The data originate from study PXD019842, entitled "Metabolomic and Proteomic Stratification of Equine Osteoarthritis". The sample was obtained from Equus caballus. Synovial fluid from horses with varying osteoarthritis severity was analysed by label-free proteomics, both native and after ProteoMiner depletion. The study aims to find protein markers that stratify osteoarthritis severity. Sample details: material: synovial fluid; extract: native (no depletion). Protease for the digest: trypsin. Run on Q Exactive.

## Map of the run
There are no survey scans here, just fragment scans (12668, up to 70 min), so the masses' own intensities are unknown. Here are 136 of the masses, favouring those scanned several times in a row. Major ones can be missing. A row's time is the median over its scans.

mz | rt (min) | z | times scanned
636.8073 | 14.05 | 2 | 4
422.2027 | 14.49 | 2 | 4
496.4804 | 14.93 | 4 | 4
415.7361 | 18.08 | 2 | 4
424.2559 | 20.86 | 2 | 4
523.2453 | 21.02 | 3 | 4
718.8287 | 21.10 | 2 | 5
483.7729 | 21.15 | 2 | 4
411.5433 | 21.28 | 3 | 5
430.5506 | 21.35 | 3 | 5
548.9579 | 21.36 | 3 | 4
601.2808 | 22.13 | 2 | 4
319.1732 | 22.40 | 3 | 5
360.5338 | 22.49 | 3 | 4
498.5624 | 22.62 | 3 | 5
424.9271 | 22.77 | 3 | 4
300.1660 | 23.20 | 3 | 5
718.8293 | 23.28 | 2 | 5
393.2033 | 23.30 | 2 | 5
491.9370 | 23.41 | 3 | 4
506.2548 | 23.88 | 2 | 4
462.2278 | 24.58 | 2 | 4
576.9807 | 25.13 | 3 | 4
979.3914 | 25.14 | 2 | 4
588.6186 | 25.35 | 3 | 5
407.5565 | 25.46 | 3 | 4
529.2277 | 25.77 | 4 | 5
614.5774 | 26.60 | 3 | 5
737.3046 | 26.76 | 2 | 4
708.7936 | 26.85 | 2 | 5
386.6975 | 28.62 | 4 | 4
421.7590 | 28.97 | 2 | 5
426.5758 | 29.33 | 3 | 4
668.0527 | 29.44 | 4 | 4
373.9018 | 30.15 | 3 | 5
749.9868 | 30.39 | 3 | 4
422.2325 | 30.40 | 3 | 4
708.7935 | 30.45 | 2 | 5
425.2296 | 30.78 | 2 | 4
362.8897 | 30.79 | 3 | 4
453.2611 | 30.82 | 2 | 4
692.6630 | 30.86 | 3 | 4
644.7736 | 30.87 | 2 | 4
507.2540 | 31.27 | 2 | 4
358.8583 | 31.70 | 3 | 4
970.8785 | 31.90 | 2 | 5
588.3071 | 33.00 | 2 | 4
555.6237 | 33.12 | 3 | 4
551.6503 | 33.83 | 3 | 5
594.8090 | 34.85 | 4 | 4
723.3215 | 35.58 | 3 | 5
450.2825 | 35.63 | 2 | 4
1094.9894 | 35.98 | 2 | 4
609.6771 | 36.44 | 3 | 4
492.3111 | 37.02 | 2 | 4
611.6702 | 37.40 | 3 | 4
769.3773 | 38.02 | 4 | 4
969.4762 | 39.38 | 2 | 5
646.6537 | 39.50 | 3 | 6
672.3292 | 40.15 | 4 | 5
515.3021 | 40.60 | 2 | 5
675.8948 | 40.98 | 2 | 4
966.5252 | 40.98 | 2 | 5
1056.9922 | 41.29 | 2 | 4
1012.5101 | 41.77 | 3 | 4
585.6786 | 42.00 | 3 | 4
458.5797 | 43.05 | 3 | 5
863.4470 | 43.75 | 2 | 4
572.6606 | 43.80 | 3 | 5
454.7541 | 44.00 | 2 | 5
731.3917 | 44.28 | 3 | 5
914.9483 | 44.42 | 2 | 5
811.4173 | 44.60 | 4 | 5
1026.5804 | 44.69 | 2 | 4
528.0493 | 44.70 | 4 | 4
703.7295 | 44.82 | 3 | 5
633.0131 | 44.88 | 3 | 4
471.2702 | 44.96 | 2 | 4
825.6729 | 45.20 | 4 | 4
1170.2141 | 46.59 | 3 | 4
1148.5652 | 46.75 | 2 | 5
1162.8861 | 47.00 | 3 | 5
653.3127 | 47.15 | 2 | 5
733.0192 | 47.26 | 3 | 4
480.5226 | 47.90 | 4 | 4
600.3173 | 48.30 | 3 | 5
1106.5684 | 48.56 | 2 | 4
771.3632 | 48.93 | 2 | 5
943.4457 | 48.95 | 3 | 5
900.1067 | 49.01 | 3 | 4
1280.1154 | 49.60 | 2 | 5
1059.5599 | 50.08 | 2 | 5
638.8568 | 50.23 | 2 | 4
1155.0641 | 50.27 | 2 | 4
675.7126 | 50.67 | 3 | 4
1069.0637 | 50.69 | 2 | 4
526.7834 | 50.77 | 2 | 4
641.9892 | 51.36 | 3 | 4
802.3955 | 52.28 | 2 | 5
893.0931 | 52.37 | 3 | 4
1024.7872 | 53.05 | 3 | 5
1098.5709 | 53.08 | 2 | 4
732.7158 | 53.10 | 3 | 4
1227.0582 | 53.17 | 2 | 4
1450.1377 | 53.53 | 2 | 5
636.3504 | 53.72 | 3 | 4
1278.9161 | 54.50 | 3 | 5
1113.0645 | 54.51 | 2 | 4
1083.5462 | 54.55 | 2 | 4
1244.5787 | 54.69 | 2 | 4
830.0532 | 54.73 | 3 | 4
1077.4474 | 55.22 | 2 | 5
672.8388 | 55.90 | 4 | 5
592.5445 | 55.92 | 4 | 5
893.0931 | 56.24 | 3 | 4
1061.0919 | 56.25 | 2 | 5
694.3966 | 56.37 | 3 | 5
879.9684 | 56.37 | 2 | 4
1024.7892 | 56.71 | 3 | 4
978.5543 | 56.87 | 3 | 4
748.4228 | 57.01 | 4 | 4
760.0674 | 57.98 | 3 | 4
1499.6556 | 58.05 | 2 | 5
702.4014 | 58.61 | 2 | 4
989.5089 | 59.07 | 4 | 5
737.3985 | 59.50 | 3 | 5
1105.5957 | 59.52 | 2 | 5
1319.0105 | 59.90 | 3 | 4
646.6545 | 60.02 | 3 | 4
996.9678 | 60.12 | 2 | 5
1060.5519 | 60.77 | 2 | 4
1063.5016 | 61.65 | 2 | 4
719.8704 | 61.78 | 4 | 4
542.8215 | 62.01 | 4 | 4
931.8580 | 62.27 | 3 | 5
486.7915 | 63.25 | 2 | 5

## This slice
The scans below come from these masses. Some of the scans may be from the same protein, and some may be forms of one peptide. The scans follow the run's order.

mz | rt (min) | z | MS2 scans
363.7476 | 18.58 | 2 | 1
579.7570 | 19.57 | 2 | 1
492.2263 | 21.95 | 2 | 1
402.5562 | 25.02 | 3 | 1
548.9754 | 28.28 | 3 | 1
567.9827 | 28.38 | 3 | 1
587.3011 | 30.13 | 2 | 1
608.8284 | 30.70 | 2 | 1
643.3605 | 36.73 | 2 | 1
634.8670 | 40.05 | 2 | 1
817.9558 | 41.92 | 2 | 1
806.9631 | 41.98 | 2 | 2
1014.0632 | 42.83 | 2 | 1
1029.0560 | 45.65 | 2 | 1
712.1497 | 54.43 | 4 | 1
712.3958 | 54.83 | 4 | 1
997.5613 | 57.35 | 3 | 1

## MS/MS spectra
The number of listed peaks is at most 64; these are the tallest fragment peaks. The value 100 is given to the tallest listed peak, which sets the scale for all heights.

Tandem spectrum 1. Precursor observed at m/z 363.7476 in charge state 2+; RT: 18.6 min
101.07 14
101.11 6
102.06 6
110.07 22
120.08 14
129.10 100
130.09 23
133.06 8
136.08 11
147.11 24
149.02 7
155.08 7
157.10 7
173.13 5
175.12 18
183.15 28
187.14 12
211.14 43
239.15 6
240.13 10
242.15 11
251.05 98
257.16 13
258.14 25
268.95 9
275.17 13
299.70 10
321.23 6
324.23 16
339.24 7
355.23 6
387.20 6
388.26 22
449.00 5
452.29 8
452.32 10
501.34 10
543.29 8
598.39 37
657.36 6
Top hit: [Delta:H(2)C(2)]-ALKLGAK
Confidence in the match: 0.85
From: Argininosuccinate synthase (ASS1, A0A3Q2HRU5)
Fragment assignments: 147.11 [y1] | 275.17 [y3] | 388.26 [y4] | 211.14 [b2] | 339.24 [b3] | 452.32 [b4] | 129.10 [y1-18] | 130.09 [y1-17] | 257.16 [y3-18] | 258.14 [y3-17] | 321.23 [b3-18] | 183.15 [a2] | 355.23 [precursor-17^2+] | 242.15 [internal LGA] | 101.11 [imm. K]

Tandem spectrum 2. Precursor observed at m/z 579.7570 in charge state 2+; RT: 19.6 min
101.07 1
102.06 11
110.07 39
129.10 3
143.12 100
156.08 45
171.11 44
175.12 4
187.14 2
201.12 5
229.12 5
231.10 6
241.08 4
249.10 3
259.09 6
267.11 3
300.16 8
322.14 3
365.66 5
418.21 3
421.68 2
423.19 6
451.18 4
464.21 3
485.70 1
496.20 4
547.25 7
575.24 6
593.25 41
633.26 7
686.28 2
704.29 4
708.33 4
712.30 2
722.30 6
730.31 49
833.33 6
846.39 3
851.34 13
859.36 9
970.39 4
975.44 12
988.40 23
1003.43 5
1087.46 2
Top hit: AVEEPPQTEH, carrying a sodium ion in place of a proton (+21.982 Da) at an undetermined site
Confidence in the match: 0.90
From: Carboxylic ester hydrolase (LOC100050685, A0A9L0SFT5)
Fragment assignments: 156.08 [y1] | 633.26 [y5] | 730.31 [y6] | 365.66 [y6^2+] | 859.36 [y7] | 988.40 [y8] | 1087.46 [y9] | 171.11 [b2] | 300.16 [b3] | 1003.43 [b9] | 712.30 [y6-18] | 970.39 [y8-18] | 485.70 [y8-18^2+] | 143.12 [a2] | 975.44 [a9] | 201.12 [internal VE-28] | 229.12 [internal VE] | 231.10 [internal EE-28] | 241.08 [internal EE-18] | 259.09 [internal EE] | 575.24 [internal PPQTE[Cation:Na]] | 101.07 [imm. Q] | 102.06 [imm. E] | 110.07 [imm. H]

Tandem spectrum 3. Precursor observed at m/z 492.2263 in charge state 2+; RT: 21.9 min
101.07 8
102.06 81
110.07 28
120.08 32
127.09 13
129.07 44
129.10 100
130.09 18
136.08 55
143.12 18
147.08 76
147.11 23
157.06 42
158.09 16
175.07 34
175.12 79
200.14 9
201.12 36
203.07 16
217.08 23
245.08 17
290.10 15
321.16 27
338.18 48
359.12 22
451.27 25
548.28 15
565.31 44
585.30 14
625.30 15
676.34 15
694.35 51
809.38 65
Top hit: SSDENLYR
Confidence in the match: 0.99
From: Uncharacterized protein (A0A9L0TAT0)
Fragment assignments: 175.12 [y1] | 338.18 [y2] | 451.27 [y3] | 565.31 [y4] | 694.35 [y5] | 809.38 [y6] | 175.07 [b2] | 290.10 [b3] | 158.09 [y1-17] | 321.16 [y2-17] | 548.28 [y4-17] | 676.34 [y5-18] | 157.06 [b2-18] | 147.08 [a2] | 203.07 [internal SD] | 217.08 [internal DE-28] | 245.08 [internal DE] | 359.12 [internal DEN] | 102.06 [imm. E] | 136.08 [imm. Y]

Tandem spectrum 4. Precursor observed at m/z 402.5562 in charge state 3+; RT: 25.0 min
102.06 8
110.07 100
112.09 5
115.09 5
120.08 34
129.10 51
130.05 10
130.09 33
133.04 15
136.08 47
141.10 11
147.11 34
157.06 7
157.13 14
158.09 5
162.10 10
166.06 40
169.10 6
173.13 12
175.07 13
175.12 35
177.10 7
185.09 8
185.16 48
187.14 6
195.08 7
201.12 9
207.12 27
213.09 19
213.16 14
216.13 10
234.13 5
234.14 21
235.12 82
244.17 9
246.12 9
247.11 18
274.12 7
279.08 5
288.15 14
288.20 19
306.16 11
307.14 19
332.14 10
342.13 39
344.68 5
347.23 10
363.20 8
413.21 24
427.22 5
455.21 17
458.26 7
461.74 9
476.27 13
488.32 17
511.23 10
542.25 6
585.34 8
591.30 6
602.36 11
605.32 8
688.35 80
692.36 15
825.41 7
Top hit: VLAPHPDELSK
Confidence in the match: 0.99
From: Immunoglobulin heavy constant mu (IGHM, A0A3Q2I9S7)
Fragment assignments: 147.11 [y1] | 234.14 [y2] | 347.23 [y3] | 476.27 [y4] | 591.30 [y5] | 688.35 [y6] | 344.68 [y6^2+] | 825.41 [y7] | 413.21 [y7^2+] | 461.74 [y8^2+] | 213.16 [b2] | 129.10 [y1-18] | 130.09 [y1-17] | 216.13 [y2-18] | 458.26 [y4-18] | 185.16 [a2] | 306.16 [internal APH] | 342.13 [internal PDE] | 455.21 [internal PDEL] | 542.25 [internal PDELS] | 102.06 [imm. E] | 110.07 [imm. H]

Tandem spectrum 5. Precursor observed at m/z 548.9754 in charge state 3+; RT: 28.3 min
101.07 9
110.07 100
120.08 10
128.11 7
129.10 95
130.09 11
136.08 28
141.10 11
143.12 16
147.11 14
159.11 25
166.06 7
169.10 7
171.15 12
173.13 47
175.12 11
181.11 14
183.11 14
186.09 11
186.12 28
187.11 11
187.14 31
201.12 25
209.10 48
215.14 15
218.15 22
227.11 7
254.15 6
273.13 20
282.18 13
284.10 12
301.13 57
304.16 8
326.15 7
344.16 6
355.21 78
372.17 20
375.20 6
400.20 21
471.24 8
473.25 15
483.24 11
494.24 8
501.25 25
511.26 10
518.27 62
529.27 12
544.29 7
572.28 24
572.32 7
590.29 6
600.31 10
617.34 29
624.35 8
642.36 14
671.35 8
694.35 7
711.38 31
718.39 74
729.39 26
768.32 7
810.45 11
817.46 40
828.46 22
Top hit: GKGQGTLSVVTVYHAK
Confidence in the match: 0.99
From: Complement C3 (C3, A0A9L0RG95)
Fragment assignments: 147.11 [y1] | 218.15 [y2] | 355.21 [y3] | 518.27 [y4] | 617.34 [y5] | 718.39 [y6] | 817.46 [y7] | 186.12 [b2] | 529.27 [b6] | 642.36 [b7] | 729.39 [b8] | 828.46 [b9] | 129.10 [y1-18] | 130.09 [y1-17] | 201.12 [y2-17] | 501.25 [y4-17] | 600.31 [y5-17] | 169.10 [b2-17] | 511.26 [b6-18] | 624.35 [b7-18] | 711.38 [b8-18] | 810.45 [b9-18] | 159.11 [internal SV-28] | 181.11 [internal HA-28] | 186.09 [internal GQ] | 187.11 [internal SV] | 187.14 [internal TL-28] | 209.10 [internal HA] | 215.14 [internal TL] | 273.13 [internal YH-28] | 301.13 [internal YH] | 344.16 [internal GQGT] | 372.17 [internal YHA] | 400.20 [internal VYH] | 471.24 [internal VYHA] | 101.07 [imm. Q] | 110.07 [imm. H] | 136.08 [imm. Y]

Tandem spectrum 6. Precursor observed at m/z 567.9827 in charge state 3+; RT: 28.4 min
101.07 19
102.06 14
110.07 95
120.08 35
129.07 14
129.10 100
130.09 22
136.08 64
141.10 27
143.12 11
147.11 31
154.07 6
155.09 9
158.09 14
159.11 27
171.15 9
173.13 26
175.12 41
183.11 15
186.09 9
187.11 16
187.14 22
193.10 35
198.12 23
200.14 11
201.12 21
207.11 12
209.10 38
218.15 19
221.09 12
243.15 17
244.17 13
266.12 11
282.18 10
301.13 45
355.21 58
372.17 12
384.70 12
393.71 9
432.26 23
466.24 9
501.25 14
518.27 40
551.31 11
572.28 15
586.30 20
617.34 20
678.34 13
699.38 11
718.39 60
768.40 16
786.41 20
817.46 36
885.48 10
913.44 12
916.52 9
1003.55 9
Compared with scan 5, this peptide measures about 57.02 Da heavier. The peaks in common include that scan's y1, y2, y3, y4, y5, y6 and y7. Moved by the same mass: that scan's b2 to 243.15, b6 to 586.30, b7 to 699.38, b8 to 786.41, b9 to 885.48.
Top hit: [Carbamidomethyl]-GKGQGTLSVVTVYHAK
Confidence in the match: 0.50
Close rivals: GK[Carbamidomethyl]GQGTLSVVTVYHAK (confidence 0.20)
Positional isomers that this scan does not fully resolve.
From: Complement C3 (C3, A0A9L0RG95), if the peptide is right
Fragment assignments under the best match: 147.11 [y1] | 218.15 [y2] | 355.21 [y3] | 518.27 [y4] | 617.34 [y5] | 718.39 [y6] | 817.46 [y7] | 916.52 [y8] | 1003.55 [y9] | 243.15 [b2] | 586.30 [b6] | 699.38 [b7] | 786.41 [b8] | 393.71 [b8^2+] | 885.48 [b9] | 129.10 [y1-18] | 130.09 [y1-17] | 200.14 [y2-18] | 201.12 [y2-17] | 501.25 [y4-17] | 768.40 [b8-18] | 384.70 [b8-18^2+] | 158.09 [internal GQ-28] | 159.11 [internal SV-28] | 186.09 [internal GQ] | 187.11 [internal SV] | 209.10 [internal HA] | 301.13 [internal YH] | 372.17 [internal YHA] | 101.07 [imm. Q] | 110.07 [imm. H] | 136.08 [imm. Y]

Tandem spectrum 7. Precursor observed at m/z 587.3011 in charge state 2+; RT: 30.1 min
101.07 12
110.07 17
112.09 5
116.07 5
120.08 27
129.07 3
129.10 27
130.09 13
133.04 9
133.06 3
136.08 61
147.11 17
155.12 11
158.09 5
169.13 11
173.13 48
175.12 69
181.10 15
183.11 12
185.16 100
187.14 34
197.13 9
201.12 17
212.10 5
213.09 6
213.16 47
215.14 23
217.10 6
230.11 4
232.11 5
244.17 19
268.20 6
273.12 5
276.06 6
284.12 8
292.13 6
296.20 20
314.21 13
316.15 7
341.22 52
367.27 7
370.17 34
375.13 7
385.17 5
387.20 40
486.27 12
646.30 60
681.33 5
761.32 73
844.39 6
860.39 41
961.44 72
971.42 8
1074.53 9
Top hit: VLTVDC[Carbamidomethyl]VPDR
Confidence in the match: 0.99
From: Uncharacterized protein (LOC100064703, F6RP73)
Fragment assignments: 175.12 [y1] | 387.20 [y3] | 486.27 [y4] | 646.30 [y5] | 761.32 [y6] | 860.39 [y7] | 961.44 [y8] | 1074.53 [y9] | 213.16 [b2] | 314.21 [b3] | 158.09 [y1-17] | 273.12 [y2-17] | 370.17 [y3-17] | 296.20 [b3-18] | 185.16 [a2] | 169.13 [internal VP-28] | 173.13 [internal TV-28] | 183.11 [internal TV-18] | 187.14 [internal LT-28] | 197.13 [internal VP] | 201.12 [internal TV] | 213.09 [internal PD] | 215.14 [internal LT] | 276.06 [internal DC[Carbamidomethyl]] | 316.15 [internal TVD] | 375.13 [internal VDC[Carbamidomethyl]] | 112.09 [imm. R-17] | 133.04 [imm. C(cam)]

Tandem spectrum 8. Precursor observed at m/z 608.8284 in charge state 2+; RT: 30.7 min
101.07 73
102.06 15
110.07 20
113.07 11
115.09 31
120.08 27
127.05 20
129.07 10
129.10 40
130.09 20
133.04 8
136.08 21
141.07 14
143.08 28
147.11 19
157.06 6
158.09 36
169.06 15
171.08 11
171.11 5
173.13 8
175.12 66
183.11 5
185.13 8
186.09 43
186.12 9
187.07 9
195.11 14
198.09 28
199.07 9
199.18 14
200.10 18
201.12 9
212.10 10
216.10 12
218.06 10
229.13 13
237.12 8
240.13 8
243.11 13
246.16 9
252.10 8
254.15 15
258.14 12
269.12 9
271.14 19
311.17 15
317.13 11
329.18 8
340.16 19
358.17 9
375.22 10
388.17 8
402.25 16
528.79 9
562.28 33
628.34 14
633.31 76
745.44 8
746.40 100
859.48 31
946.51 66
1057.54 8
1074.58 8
Top hit: AAQSLLAC[Carbamidomethyl]GVAR
Confidence in the match: 0.99
From: Peptidoglycan recognition protein 1 (LOC100071039, A0A5F5Q2T7)
Fragment assignments: 175.12 [y1] | 246.16 [y2] | 402.25 [y4] | 562.28 [y5] | 633.31 [y6] | 746.40 [y7] | 859.48 [y8] | 946.51 [y9] | 1074.58 [y10] | 143.08 [b2] | 271.14 [b3] | 358.17 [b4] | 158.09 [y1-17] | 229.13 [y2-17] | 1057.54 [y10-17] | 528.79 [y10-18^2+] | 340.16 [b4-18] | 115.09 [a2] | 171.11 [internal VA] | 173.13 [internal SL-28] | 183.11 [internal SL-18] | 185.13 [internal LA] | 198.09 [internal QS-18] | 200.10 [internal AQ] | 201.12 [internal SL] | 216.10 [internal QS] | 218.06 [internal C[Carbamidomethyl]G] | 311.17 [internal QSL-18] | 317.13 [internal C[Carbamidomethyl]GV] | 329.18 [internal QSL] | 388.17 [internal AC[Carbamidomethyl]GV] | 101.07 [imm. Q] | 133.04 [imm. C(cam)]

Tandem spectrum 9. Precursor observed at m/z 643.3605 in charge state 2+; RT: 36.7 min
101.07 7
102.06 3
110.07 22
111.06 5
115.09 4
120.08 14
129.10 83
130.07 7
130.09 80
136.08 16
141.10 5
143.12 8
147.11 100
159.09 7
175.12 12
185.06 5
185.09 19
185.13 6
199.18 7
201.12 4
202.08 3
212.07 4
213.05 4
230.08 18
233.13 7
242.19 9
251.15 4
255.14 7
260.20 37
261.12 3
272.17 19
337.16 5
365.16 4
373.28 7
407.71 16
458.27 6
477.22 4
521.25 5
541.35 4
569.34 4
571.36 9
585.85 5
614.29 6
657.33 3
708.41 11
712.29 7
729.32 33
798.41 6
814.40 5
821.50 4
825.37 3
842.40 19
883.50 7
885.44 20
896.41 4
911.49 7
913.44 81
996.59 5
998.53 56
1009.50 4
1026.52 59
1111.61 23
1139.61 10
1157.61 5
Top hit: DNLDRDIALLK
Confidence in the match: 0.99
From: Prothrombin (F2, F7BFJ1)
Fragment assignments: 147.11 [y1] | 260.20 [y2] | 373.28 [y3] | 585.85 [y10^2+] | 230.08 [b2] | 614.29 [b5] | 729.32 [b6] | 365.16 [b6^2+] | 842.40 [b7] | 913.44 [b8] | 1026.52 [b9] | 1139.61 [b10] | 129.10 [y1-18] | 130.09 [y1-17] | 242.19 [y2-18] | 212.07 [b2-18] | 213.05 [b2-17] | 712.29 [b6-17] | 825.37 [b7-17] | 896.41 [b8-17] | 1009.50 [b9-17] | 202.08 [a2] | 814.40 [a7] | 885.44 [a8] | 998.53 [a9] | 1111.61 [a10] | 185.13 [internal IA]

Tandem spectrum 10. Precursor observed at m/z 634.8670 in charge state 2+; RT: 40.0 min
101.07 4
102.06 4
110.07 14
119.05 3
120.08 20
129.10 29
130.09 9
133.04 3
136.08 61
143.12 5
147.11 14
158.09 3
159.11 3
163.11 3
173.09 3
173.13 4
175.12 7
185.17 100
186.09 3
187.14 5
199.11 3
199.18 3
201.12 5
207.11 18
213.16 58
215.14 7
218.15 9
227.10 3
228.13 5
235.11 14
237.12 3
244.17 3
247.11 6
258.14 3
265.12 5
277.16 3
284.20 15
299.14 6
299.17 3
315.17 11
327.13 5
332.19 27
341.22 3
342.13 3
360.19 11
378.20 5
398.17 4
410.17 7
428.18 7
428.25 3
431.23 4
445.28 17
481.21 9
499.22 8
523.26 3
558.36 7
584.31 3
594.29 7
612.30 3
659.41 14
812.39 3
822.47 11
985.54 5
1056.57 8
Top hit: LVAYYTLINAK
Confidence in the match: 0.99
From: Complement C3 (C3, A0A9L0RG95)
Fragment assignments: 147.11 [y1] | 218.15 [y2] | 332.19 [y3] | 445.28 [y4] | 558.36 [y5] | 659.41 [y6] | 822.47 [y7] | 985.54 [y8] | 1056.57 [y9] | 213.16 [b2] | 284.20 [b3] | 129.10 [y1-18] | 130.09 [y1-17] | 201.12 [y2-17] | 315.17 [y3-17] | 428.25 [y4-17] | 185.17 [a2] | 158.09 [internal NA-28] | 186.09 [internal NA] | 187.14 [internal TL-28] | 207.11 [internal AY-28] | 215.14 [internal TL] | 228.13 [internal IN] | 235.11 [internal AY] | 237.12 [internal YT-28] | 247.11 [internal YT-18] | 265.12 [internal YT] | 299.14 [internal YY-28] | 299.17 [internal INA] | 327.13 [internal YY] | 341.22 [internal LIN] | 360.19 [internal YTL-18] | 378.20 [internal YTL] | 398.17 [internal AYY] | 410.17 [internal YYT-18] | 428.18 [internal YYT] | 499.22 [internal AYYT] | 136.08 [imm. Y]

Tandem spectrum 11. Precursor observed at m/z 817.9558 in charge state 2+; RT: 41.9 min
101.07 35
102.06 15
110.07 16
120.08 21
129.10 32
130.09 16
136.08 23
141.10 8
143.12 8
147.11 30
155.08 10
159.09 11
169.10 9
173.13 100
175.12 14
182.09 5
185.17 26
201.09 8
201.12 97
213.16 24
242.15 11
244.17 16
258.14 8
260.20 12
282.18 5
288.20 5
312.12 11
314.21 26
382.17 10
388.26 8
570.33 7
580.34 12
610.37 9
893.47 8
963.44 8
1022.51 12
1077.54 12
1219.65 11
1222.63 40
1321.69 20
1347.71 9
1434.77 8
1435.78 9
Top hit: TVIVSIETPDGIQIK with a sodium ion in place of a proton (+21.982 Da); the site is not settled
Confidence in the match: 0.90
From: Complement C3 (C3, A0A9L0RG95)
Fragment assignments: 147.11 [y1] | 260.20 [y2] | 388.26 [y3] | 893.47 [y8] | 1022.51 [y9] | 1222.63 [y11] | 1321.69 [y12] | 1434.77 [y13] | 201.12 [b2] | 314.21 [b3] | 1077.54 [b10] | 129.10 [y1-18] | 130.09 [y1-17] | 173.13 [a2] | 185.17 [internal VI-28] | 213.16 [internal VI] | 242.15 [internal IQ] | 101.07 [imm. Q] | 102.06 [imm. E] | 1435.78 [y13 iso1]

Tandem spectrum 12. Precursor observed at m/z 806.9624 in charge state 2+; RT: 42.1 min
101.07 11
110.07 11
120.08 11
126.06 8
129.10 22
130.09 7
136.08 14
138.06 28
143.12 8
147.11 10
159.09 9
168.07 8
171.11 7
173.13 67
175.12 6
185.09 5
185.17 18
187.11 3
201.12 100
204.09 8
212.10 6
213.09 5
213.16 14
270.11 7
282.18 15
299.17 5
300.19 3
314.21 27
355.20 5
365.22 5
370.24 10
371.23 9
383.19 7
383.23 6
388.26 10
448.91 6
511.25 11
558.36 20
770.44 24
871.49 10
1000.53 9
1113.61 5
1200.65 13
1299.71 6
Relative to scan 11, this peptide measures about 21.99 Da lighter. Recurring here: that scan's b2, b3, y1 and y3. Moved by the same mass: that scan's y8 to 871.49, y9 to 1000.53, y11 to 1200.65, y12 to 1299.71.
Top hit: TVIVSIETPDGIQIK
Confidence in the match: 0.99
From: Complement C3 (C3, A0A9L0RG95)
Fragment assignments: 147.11 [y1] | 388.26 [y3] | 558.36 [y5] | 770.44 [y7] | 871.49 [y8] | 1000.53 [y9] | 1113.61 [y10] | 1200.65 [y11] | 1299.71 [y12] | 201.12 [b2] | 314.21 [b3] | 129.10 [y1-18] | 130.09 [y1-17] | 370.24 [y3-18] | 371.23 [y3-17] | 173.13 [a2] | 143.12 [internal GI-28] | 171.11 [internal GI] | 185.09 [internal PD-28] | 185.17 [internal VI-28] | 187.11 [internal VS] | 213.09 [internal PD] | 213.16 [internal VI] | 270.11 [internal PDG] | 282.18 [internal IVS-18] | 299.17 [internal GIQ] | 300.19 [internal IVS] | 383.19 [internal PDGI] | 511.25 [internal PDGIQ] | 101.07 [imm. Q]

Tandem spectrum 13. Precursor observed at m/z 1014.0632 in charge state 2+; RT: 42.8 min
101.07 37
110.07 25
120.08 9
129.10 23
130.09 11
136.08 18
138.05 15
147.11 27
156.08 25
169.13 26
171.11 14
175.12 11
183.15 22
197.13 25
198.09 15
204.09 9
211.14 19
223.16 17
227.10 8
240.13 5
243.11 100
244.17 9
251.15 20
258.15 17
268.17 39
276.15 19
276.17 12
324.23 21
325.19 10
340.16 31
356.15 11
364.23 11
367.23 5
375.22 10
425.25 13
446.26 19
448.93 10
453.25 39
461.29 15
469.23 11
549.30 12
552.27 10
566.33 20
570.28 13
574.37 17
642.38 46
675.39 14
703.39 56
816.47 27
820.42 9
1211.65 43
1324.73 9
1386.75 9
Top hit: [Carbamidomethyl]-ANPILHIPEELTPVAVEK
Confidence in the match: 0.75
From: Carboxylic ester hydrolase (LOC100050685, A0A9L0SFT5), if the peptide is right
Fragment assignments: 147.11 [y1] | 276.15 [y2] | 375.22 [y3] | 446.26 [y4] | 642.38 [y6] | 1211.65 [y11] | 1324.73 [y12] | 243.11 [b2] | 340.16 [b3] | 453.25 [b4] | 566.33 [b5] | 703.39 [b6] | 816.47 [b7] | 129.10 [y1-18] | 130.09 [y1-17] | 258.15 [y2-18] | 549.30 [b5-17] | 101.07 [a1] | 425.25 [a4] | 675.39 [a6] | 169.13 [internal PV-28] | 171.11 [internal VA] | 183.15 [internal PI-28] | 197.13 [internal PV] | 211.14 [internal PI] | 223.16 [internal LH-28] | 227.10 [internal PE] | 251.15 [internal LH] | 268.17 [internal PVA] | 324.23 [internal PIL] | 325.19 [internal NPI] | 356.15 [internal PEE] | 364.23 [internal ILH] | 367.23 [internal PVAV] | 461.29 [internal PILH] | 469.23 [internal IPEE] | 570.28 [internal PEELT] | 574.37 [internal PILHI] | 110.07 [imm. H]

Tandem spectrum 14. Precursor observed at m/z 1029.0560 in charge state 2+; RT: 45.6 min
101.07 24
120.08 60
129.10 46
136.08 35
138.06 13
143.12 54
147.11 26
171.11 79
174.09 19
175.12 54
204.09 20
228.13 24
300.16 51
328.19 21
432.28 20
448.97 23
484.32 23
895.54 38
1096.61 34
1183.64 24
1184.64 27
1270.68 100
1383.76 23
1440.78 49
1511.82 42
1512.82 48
Top hit: GLEEQVSTLKGQLQQELR selected as M+1
Confidence in the match: 0.35
Close rivals: QVLM[Oxidation]QARPNETLENKLR selected as M+1 (confidence 0.15)
More than one sequence is compatible with the scan.
From: Ciliary rootlet coiled-coil, rootletin (CROCC, A0A3Q2L1U4), if the peptide is right
Fragment assignments under the best match: 175.12 [y1] | 171.11 [b2] | 300.16 [b3] | 1270.68 [b12] | 1383.76 [b13] | 1511.82 [b14] | 143.12 [a2] | 228.13 [internal QV] | 101.07 [imm. Q] | 1512.82 [b14 iso1]

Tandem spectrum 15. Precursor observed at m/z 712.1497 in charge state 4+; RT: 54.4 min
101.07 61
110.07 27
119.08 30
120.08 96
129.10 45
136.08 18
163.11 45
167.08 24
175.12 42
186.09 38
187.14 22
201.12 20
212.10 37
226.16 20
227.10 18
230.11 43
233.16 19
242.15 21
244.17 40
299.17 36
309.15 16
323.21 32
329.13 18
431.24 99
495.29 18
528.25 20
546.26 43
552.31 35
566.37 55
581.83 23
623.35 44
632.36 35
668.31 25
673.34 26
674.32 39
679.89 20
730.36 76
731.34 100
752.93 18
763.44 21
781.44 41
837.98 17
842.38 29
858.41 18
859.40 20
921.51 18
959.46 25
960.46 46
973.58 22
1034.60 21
Top hit: LDGHKVLSALQTIQGLLVTQGGANGQAR
Confidence in the match: 0.99
From: Angiotensinogen (AGT, F6W4R2)
Fragment assignments: 175.12 [y1] | 431.24 [y4] | 673.34 [y7] | 730.36 [y8] | 858.41 [y9] | 959.46 [y10] | 212.10 [b4^2+] | 763.44 [b7] | 921.51 [b9] | 1034.60 [b10] | 581.83 [b11^2+] | 632.36 [b12^2+] | 752.93 [b14^2+] | 781.44 [b15^2+] | 837.98 [b16^2+] | 528.25 [y5-17] | 623.35 [b12-18^2+] | 679.89 [b13-18^2+] | 201.12 [a2] | 186.09 [internal GGA] | 299.17 [internal IQG] | 101.07 [imm. Q] | 110.07 [imm. H]

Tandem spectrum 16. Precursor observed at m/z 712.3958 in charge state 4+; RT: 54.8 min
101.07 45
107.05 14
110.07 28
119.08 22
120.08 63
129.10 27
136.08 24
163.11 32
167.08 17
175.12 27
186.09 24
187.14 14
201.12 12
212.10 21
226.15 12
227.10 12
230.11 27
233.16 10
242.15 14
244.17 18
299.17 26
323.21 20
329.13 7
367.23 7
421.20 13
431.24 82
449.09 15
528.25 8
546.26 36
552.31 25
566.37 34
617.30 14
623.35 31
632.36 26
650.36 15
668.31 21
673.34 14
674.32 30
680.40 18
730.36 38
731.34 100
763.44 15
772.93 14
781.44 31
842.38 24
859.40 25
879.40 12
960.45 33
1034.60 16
Against scan 15, the neutral mass is about 0.98 Da heavier. The peaks in common include scan 15's b4^2+, b7, b10, b12^2+, b15^2+, y1 and y4. Moved by the same mass: that scan's y7 to 674.32, y8 to 731.34, y9 to 859.40, y10 to 960.45.
Top hit: LDGHKVLSALQTIQGLLVTQGGAN[Deamidated]GQAR
Confidence in the match: 0.98
From: Angiotensinogen (AGT, F6W4R2)
Fragment assignments: 175.12 [y1] | 431.24 [y4] | 546.26 [y5] | 617.30 [y6] | 674.32 [y7] | 731.34 [y8] | 859.40 [y9] | 960.45 [y10] | 212.10 [b4^2+] | 650.36 [b6] | 763.44 [b7] | 1034.60 [b10] | 632.36 [b12^2+] | 781.44 [b15^2+] | 842.38 [y9-17] | 623.35 [b12-18^2+] | 772.93 [b15-17^2+] | 201.12 [a2] | 186.09 [internal QG] | 230.11 [internal QT] | 242.15 [internal LQ] | 299.17 [internal IQG] | 101.07 [imm. Q] | 110.07 [imm. H]

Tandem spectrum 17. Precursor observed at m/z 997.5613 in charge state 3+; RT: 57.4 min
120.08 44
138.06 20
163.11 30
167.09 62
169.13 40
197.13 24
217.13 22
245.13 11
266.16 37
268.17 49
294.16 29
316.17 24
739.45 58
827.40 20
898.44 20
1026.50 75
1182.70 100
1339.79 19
Top hit: H[Carbamidomethyl]VSLEGFAQPVAVFLGVPFAKPPLGSLR
Confidence in the match: 0.20
Close rivals: [Carbamidomethyl]-HVSLEGFAQPVAVFLGVPFAKPPLGSLR (confidence 0.15)
Positional isomers that this scan does not fully resolve.
From: Carboxylic ester hydrolase (LOC106782960, A0A9L0RRU9), if the peptide is right
Fragment assignments under the best match: 739.45 [y7] | 1182.70 [y11] | 294.16 [b2] | 827.40 [b7] | 898.44 [b8] | 1026.50 [b9] | 167.09 [a1] | 266.16 [a2] | 169.13 [internal PV-28] | 197.13 [internal PV] | 217.13 [internal PF-28] | 245.13 [internal PF] | 268.17 [internal PVA] | 316.17 [internal PFA] | 120.08 [imm. F]

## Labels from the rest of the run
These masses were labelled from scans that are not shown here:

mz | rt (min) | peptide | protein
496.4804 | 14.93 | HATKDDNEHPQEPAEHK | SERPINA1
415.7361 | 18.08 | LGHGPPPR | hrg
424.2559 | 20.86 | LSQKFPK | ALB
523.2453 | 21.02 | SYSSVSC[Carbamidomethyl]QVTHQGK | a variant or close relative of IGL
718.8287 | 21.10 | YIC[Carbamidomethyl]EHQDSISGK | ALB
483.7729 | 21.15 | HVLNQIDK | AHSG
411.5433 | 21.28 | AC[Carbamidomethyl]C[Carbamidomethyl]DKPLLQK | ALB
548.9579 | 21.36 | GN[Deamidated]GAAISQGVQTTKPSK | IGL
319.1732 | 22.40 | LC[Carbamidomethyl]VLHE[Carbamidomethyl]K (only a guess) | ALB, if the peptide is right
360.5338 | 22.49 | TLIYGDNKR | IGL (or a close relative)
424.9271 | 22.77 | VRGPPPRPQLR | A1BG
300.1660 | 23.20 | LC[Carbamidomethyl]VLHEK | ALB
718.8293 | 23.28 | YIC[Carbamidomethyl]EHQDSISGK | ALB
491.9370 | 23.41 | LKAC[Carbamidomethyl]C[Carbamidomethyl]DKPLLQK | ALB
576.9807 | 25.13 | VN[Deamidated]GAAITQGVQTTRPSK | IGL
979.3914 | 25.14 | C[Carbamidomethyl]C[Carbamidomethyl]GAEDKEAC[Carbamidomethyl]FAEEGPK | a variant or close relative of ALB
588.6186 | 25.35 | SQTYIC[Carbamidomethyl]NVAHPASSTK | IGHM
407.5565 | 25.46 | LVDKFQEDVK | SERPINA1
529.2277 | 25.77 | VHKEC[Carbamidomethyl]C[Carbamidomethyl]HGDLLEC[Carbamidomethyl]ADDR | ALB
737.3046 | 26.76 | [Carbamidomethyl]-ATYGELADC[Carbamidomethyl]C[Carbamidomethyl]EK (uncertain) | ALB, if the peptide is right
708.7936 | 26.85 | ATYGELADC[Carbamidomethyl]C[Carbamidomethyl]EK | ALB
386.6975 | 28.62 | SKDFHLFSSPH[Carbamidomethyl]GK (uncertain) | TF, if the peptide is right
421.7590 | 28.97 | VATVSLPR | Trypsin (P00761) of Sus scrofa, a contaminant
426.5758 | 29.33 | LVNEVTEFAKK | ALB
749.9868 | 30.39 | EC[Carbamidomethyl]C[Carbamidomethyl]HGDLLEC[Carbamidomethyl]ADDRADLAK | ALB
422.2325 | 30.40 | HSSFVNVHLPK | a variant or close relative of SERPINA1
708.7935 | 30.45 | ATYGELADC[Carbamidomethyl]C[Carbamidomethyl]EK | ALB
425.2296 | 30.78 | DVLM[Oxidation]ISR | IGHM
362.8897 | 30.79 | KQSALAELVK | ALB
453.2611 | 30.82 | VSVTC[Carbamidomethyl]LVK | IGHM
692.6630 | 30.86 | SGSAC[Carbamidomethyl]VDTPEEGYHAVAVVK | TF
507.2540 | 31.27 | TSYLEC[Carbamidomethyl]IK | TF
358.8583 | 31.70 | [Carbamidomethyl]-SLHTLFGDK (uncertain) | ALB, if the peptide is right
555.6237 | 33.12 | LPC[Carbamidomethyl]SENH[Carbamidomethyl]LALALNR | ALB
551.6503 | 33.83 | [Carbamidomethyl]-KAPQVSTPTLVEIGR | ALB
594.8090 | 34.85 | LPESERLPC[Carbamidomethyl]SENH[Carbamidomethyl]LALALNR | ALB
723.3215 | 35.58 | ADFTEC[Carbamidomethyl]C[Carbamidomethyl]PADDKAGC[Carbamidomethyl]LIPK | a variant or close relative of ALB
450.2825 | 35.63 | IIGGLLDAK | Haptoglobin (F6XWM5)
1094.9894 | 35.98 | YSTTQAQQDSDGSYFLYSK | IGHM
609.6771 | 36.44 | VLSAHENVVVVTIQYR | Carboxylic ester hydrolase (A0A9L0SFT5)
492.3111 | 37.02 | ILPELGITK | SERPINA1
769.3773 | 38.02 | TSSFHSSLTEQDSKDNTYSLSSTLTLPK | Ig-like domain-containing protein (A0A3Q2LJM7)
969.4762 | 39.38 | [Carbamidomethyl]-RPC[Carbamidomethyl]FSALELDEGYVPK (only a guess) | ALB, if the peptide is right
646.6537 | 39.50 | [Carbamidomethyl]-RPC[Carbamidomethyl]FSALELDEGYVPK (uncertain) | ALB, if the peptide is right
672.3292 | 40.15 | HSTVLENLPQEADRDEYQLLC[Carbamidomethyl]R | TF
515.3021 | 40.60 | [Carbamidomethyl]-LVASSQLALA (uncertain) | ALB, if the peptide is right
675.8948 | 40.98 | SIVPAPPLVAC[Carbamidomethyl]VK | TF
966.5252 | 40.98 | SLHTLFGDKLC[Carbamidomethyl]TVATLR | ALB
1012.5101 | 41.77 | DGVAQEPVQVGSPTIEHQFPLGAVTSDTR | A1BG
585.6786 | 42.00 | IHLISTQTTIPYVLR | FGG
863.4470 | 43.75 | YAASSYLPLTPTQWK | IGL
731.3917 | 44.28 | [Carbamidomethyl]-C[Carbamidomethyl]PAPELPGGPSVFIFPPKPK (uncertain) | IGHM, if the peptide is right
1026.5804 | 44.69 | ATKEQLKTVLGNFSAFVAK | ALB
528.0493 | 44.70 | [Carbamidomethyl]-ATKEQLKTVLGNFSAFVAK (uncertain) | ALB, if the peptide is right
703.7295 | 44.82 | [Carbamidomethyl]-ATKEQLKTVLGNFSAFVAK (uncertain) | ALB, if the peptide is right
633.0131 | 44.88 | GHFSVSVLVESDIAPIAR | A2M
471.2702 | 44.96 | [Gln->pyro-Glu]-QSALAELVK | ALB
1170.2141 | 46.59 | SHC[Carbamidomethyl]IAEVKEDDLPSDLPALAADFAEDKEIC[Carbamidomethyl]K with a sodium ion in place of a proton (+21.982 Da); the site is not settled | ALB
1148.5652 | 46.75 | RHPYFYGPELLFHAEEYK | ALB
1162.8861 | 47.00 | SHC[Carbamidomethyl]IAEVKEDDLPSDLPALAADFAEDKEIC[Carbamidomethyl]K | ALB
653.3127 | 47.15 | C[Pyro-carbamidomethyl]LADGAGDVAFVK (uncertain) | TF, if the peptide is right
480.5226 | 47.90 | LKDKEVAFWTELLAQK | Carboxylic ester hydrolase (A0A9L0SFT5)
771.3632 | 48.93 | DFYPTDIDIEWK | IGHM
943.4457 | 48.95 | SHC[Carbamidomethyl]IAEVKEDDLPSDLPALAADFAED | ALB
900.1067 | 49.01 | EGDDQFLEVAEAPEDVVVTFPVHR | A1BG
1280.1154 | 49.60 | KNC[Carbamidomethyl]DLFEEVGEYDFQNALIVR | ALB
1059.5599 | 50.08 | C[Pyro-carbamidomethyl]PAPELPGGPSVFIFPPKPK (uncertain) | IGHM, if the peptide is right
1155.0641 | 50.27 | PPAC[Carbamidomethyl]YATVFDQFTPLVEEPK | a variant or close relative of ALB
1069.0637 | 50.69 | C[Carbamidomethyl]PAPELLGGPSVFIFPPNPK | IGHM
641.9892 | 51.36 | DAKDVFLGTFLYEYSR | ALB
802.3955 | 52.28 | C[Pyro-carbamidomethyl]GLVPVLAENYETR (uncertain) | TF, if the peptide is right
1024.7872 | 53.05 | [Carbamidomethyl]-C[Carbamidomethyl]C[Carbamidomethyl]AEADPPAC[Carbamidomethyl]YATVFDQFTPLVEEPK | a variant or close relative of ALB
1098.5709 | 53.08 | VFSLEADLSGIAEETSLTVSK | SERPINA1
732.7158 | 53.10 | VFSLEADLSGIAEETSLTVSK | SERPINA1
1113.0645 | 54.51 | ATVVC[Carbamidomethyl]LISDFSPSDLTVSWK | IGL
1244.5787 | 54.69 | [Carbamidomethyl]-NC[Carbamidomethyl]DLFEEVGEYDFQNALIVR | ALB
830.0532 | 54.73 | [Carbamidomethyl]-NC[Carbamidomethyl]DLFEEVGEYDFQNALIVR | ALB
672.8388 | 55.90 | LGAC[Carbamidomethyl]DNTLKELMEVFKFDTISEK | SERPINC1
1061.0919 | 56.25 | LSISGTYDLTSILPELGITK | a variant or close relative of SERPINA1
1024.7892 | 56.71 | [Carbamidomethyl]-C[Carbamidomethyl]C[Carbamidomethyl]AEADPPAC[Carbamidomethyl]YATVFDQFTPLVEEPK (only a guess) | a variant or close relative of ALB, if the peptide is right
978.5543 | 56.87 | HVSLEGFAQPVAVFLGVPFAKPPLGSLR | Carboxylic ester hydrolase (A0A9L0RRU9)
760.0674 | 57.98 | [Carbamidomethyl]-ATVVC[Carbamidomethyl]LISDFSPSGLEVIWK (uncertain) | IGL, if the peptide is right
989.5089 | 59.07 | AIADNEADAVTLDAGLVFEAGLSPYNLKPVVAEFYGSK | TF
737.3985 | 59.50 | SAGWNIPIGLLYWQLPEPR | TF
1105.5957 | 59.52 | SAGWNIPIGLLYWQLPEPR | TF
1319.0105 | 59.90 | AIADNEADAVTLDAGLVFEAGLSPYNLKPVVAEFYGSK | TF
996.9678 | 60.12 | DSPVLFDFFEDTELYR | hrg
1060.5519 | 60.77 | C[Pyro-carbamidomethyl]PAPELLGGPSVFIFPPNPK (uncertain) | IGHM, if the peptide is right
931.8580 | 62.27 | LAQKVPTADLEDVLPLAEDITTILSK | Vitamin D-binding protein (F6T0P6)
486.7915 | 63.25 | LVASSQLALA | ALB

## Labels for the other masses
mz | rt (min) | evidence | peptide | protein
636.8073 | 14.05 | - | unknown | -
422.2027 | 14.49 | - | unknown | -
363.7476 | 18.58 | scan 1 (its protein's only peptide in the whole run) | [Delta:H(2)C(2)]-ALKLGAK | ASS1 (rests on one peptide)
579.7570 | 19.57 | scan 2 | AVEEPPQTEH with a sodium ion in place of a proton (+21.982 Da); the site is not settled | Carboxylic ester hydrolase (A0A9L0SFT5)
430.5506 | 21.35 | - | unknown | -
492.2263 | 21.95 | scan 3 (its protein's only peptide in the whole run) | SSDENLYR | Uncharacterized protein (A0A9L0TAT0) (rests on one peptide)
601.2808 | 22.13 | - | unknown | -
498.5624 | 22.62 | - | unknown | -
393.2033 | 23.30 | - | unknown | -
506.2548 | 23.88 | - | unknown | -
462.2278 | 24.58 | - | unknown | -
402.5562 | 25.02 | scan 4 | VLAPHPDELSK | IGHM
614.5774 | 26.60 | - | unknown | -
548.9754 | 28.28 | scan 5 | GKGQGTLSVVTVYHAK | Complement C3 (A0A9L0RG95)
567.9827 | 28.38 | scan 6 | [Carbamidomethyl]-GKGQGTLSVVTVYHAK (uncertain) | Complement C3 (A0A9L0RG95), if the peptide is right
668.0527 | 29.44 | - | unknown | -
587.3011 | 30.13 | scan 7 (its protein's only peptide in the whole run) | VLTVDC[Carbamidomethyl]VPDR | Uncharacterized protein (F6RP73) (rests on one peptide)
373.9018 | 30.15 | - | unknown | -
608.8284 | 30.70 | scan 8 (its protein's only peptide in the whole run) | AAQSLLAC[Carbamidomethyl]GVAR | Peptidoglycan recognition protein 1 (A0A5F5Q2T7) (rests on one peptide)
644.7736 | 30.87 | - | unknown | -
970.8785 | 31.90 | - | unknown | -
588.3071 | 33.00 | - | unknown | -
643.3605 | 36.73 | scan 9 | DNLDRDIALLK | Prothrombin (F7BFJ1)
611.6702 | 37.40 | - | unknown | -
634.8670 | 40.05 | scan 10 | LVAYYTLINAK | Complement C3 (A0A9L0RG95)
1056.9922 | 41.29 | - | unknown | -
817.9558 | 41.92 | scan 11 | TVIVSIETPDGIQIK plus a sodium ion in place of a proton (+21.982 Da), site not determined | Complement C3 (A0A9L0RG95)
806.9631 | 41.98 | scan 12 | TVIVSIETPDGIQIK | Complement C3 (A0A9L0RG95)
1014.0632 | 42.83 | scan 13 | [Carbamidomethyl]-ANPILHIPEELTPVAVEK (uncertain) | Carboxylic ester hydrolase (A0A9L0SFT5), if the peptide is right
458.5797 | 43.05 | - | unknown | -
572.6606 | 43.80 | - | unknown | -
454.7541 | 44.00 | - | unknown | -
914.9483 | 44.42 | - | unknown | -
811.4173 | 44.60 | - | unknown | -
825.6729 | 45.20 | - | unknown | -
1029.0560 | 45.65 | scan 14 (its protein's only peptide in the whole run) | GLEEQVSTLKGQLQQELR selected as M+1 (only a guess) | CROCC, if the peptide is right (rests on one peptide)
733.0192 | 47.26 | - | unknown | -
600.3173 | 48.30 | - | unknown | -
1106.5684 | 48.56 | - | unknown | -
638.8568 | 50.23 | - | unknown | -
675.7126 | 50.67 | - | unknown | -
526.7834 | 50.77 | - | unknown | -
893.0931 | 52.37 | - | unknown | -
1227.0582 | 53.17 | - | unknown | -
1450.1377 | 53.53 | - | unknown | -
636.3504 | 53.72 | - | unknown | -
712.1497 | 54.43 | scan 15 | LDGHKVLSALQTIQGLLVTQGGANGQAR | AGT
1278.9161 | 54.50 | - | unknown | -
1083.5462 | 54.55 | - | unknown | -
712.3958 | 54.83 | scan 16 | LDGHKVLSALQTIQGLLVTQGGAN[Deamidated]GQAR | AGT
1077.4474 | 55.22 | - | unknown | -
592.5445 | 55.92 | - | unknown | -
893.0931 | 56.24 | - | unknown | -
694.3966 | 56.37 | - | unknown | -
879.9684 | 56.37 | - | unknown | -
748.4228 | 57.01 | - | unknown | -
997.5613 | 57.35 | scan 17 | H[Carbamidomethyl]VSLEGFAQPVAVFLGVPFAKPPLGSLR (only a guess) | Carboxylic ester hydrolase (A0A9L0RRU9), if the peptide is right
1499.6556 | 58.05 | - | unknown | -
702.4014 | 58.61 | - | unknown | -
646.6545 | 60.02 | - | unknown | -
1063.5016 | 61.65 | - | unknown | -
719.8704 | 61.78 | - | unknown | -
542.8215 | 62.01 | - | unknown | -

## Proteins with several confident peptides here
- Scans 5, 10, 11 and 12: 3 peptides of Complement C3 (C3, A0A9L0RG95). These scans cover residues 235-249, 603-613 and 1409-1424 of its 1736 residues. Scan 6 may belong here too.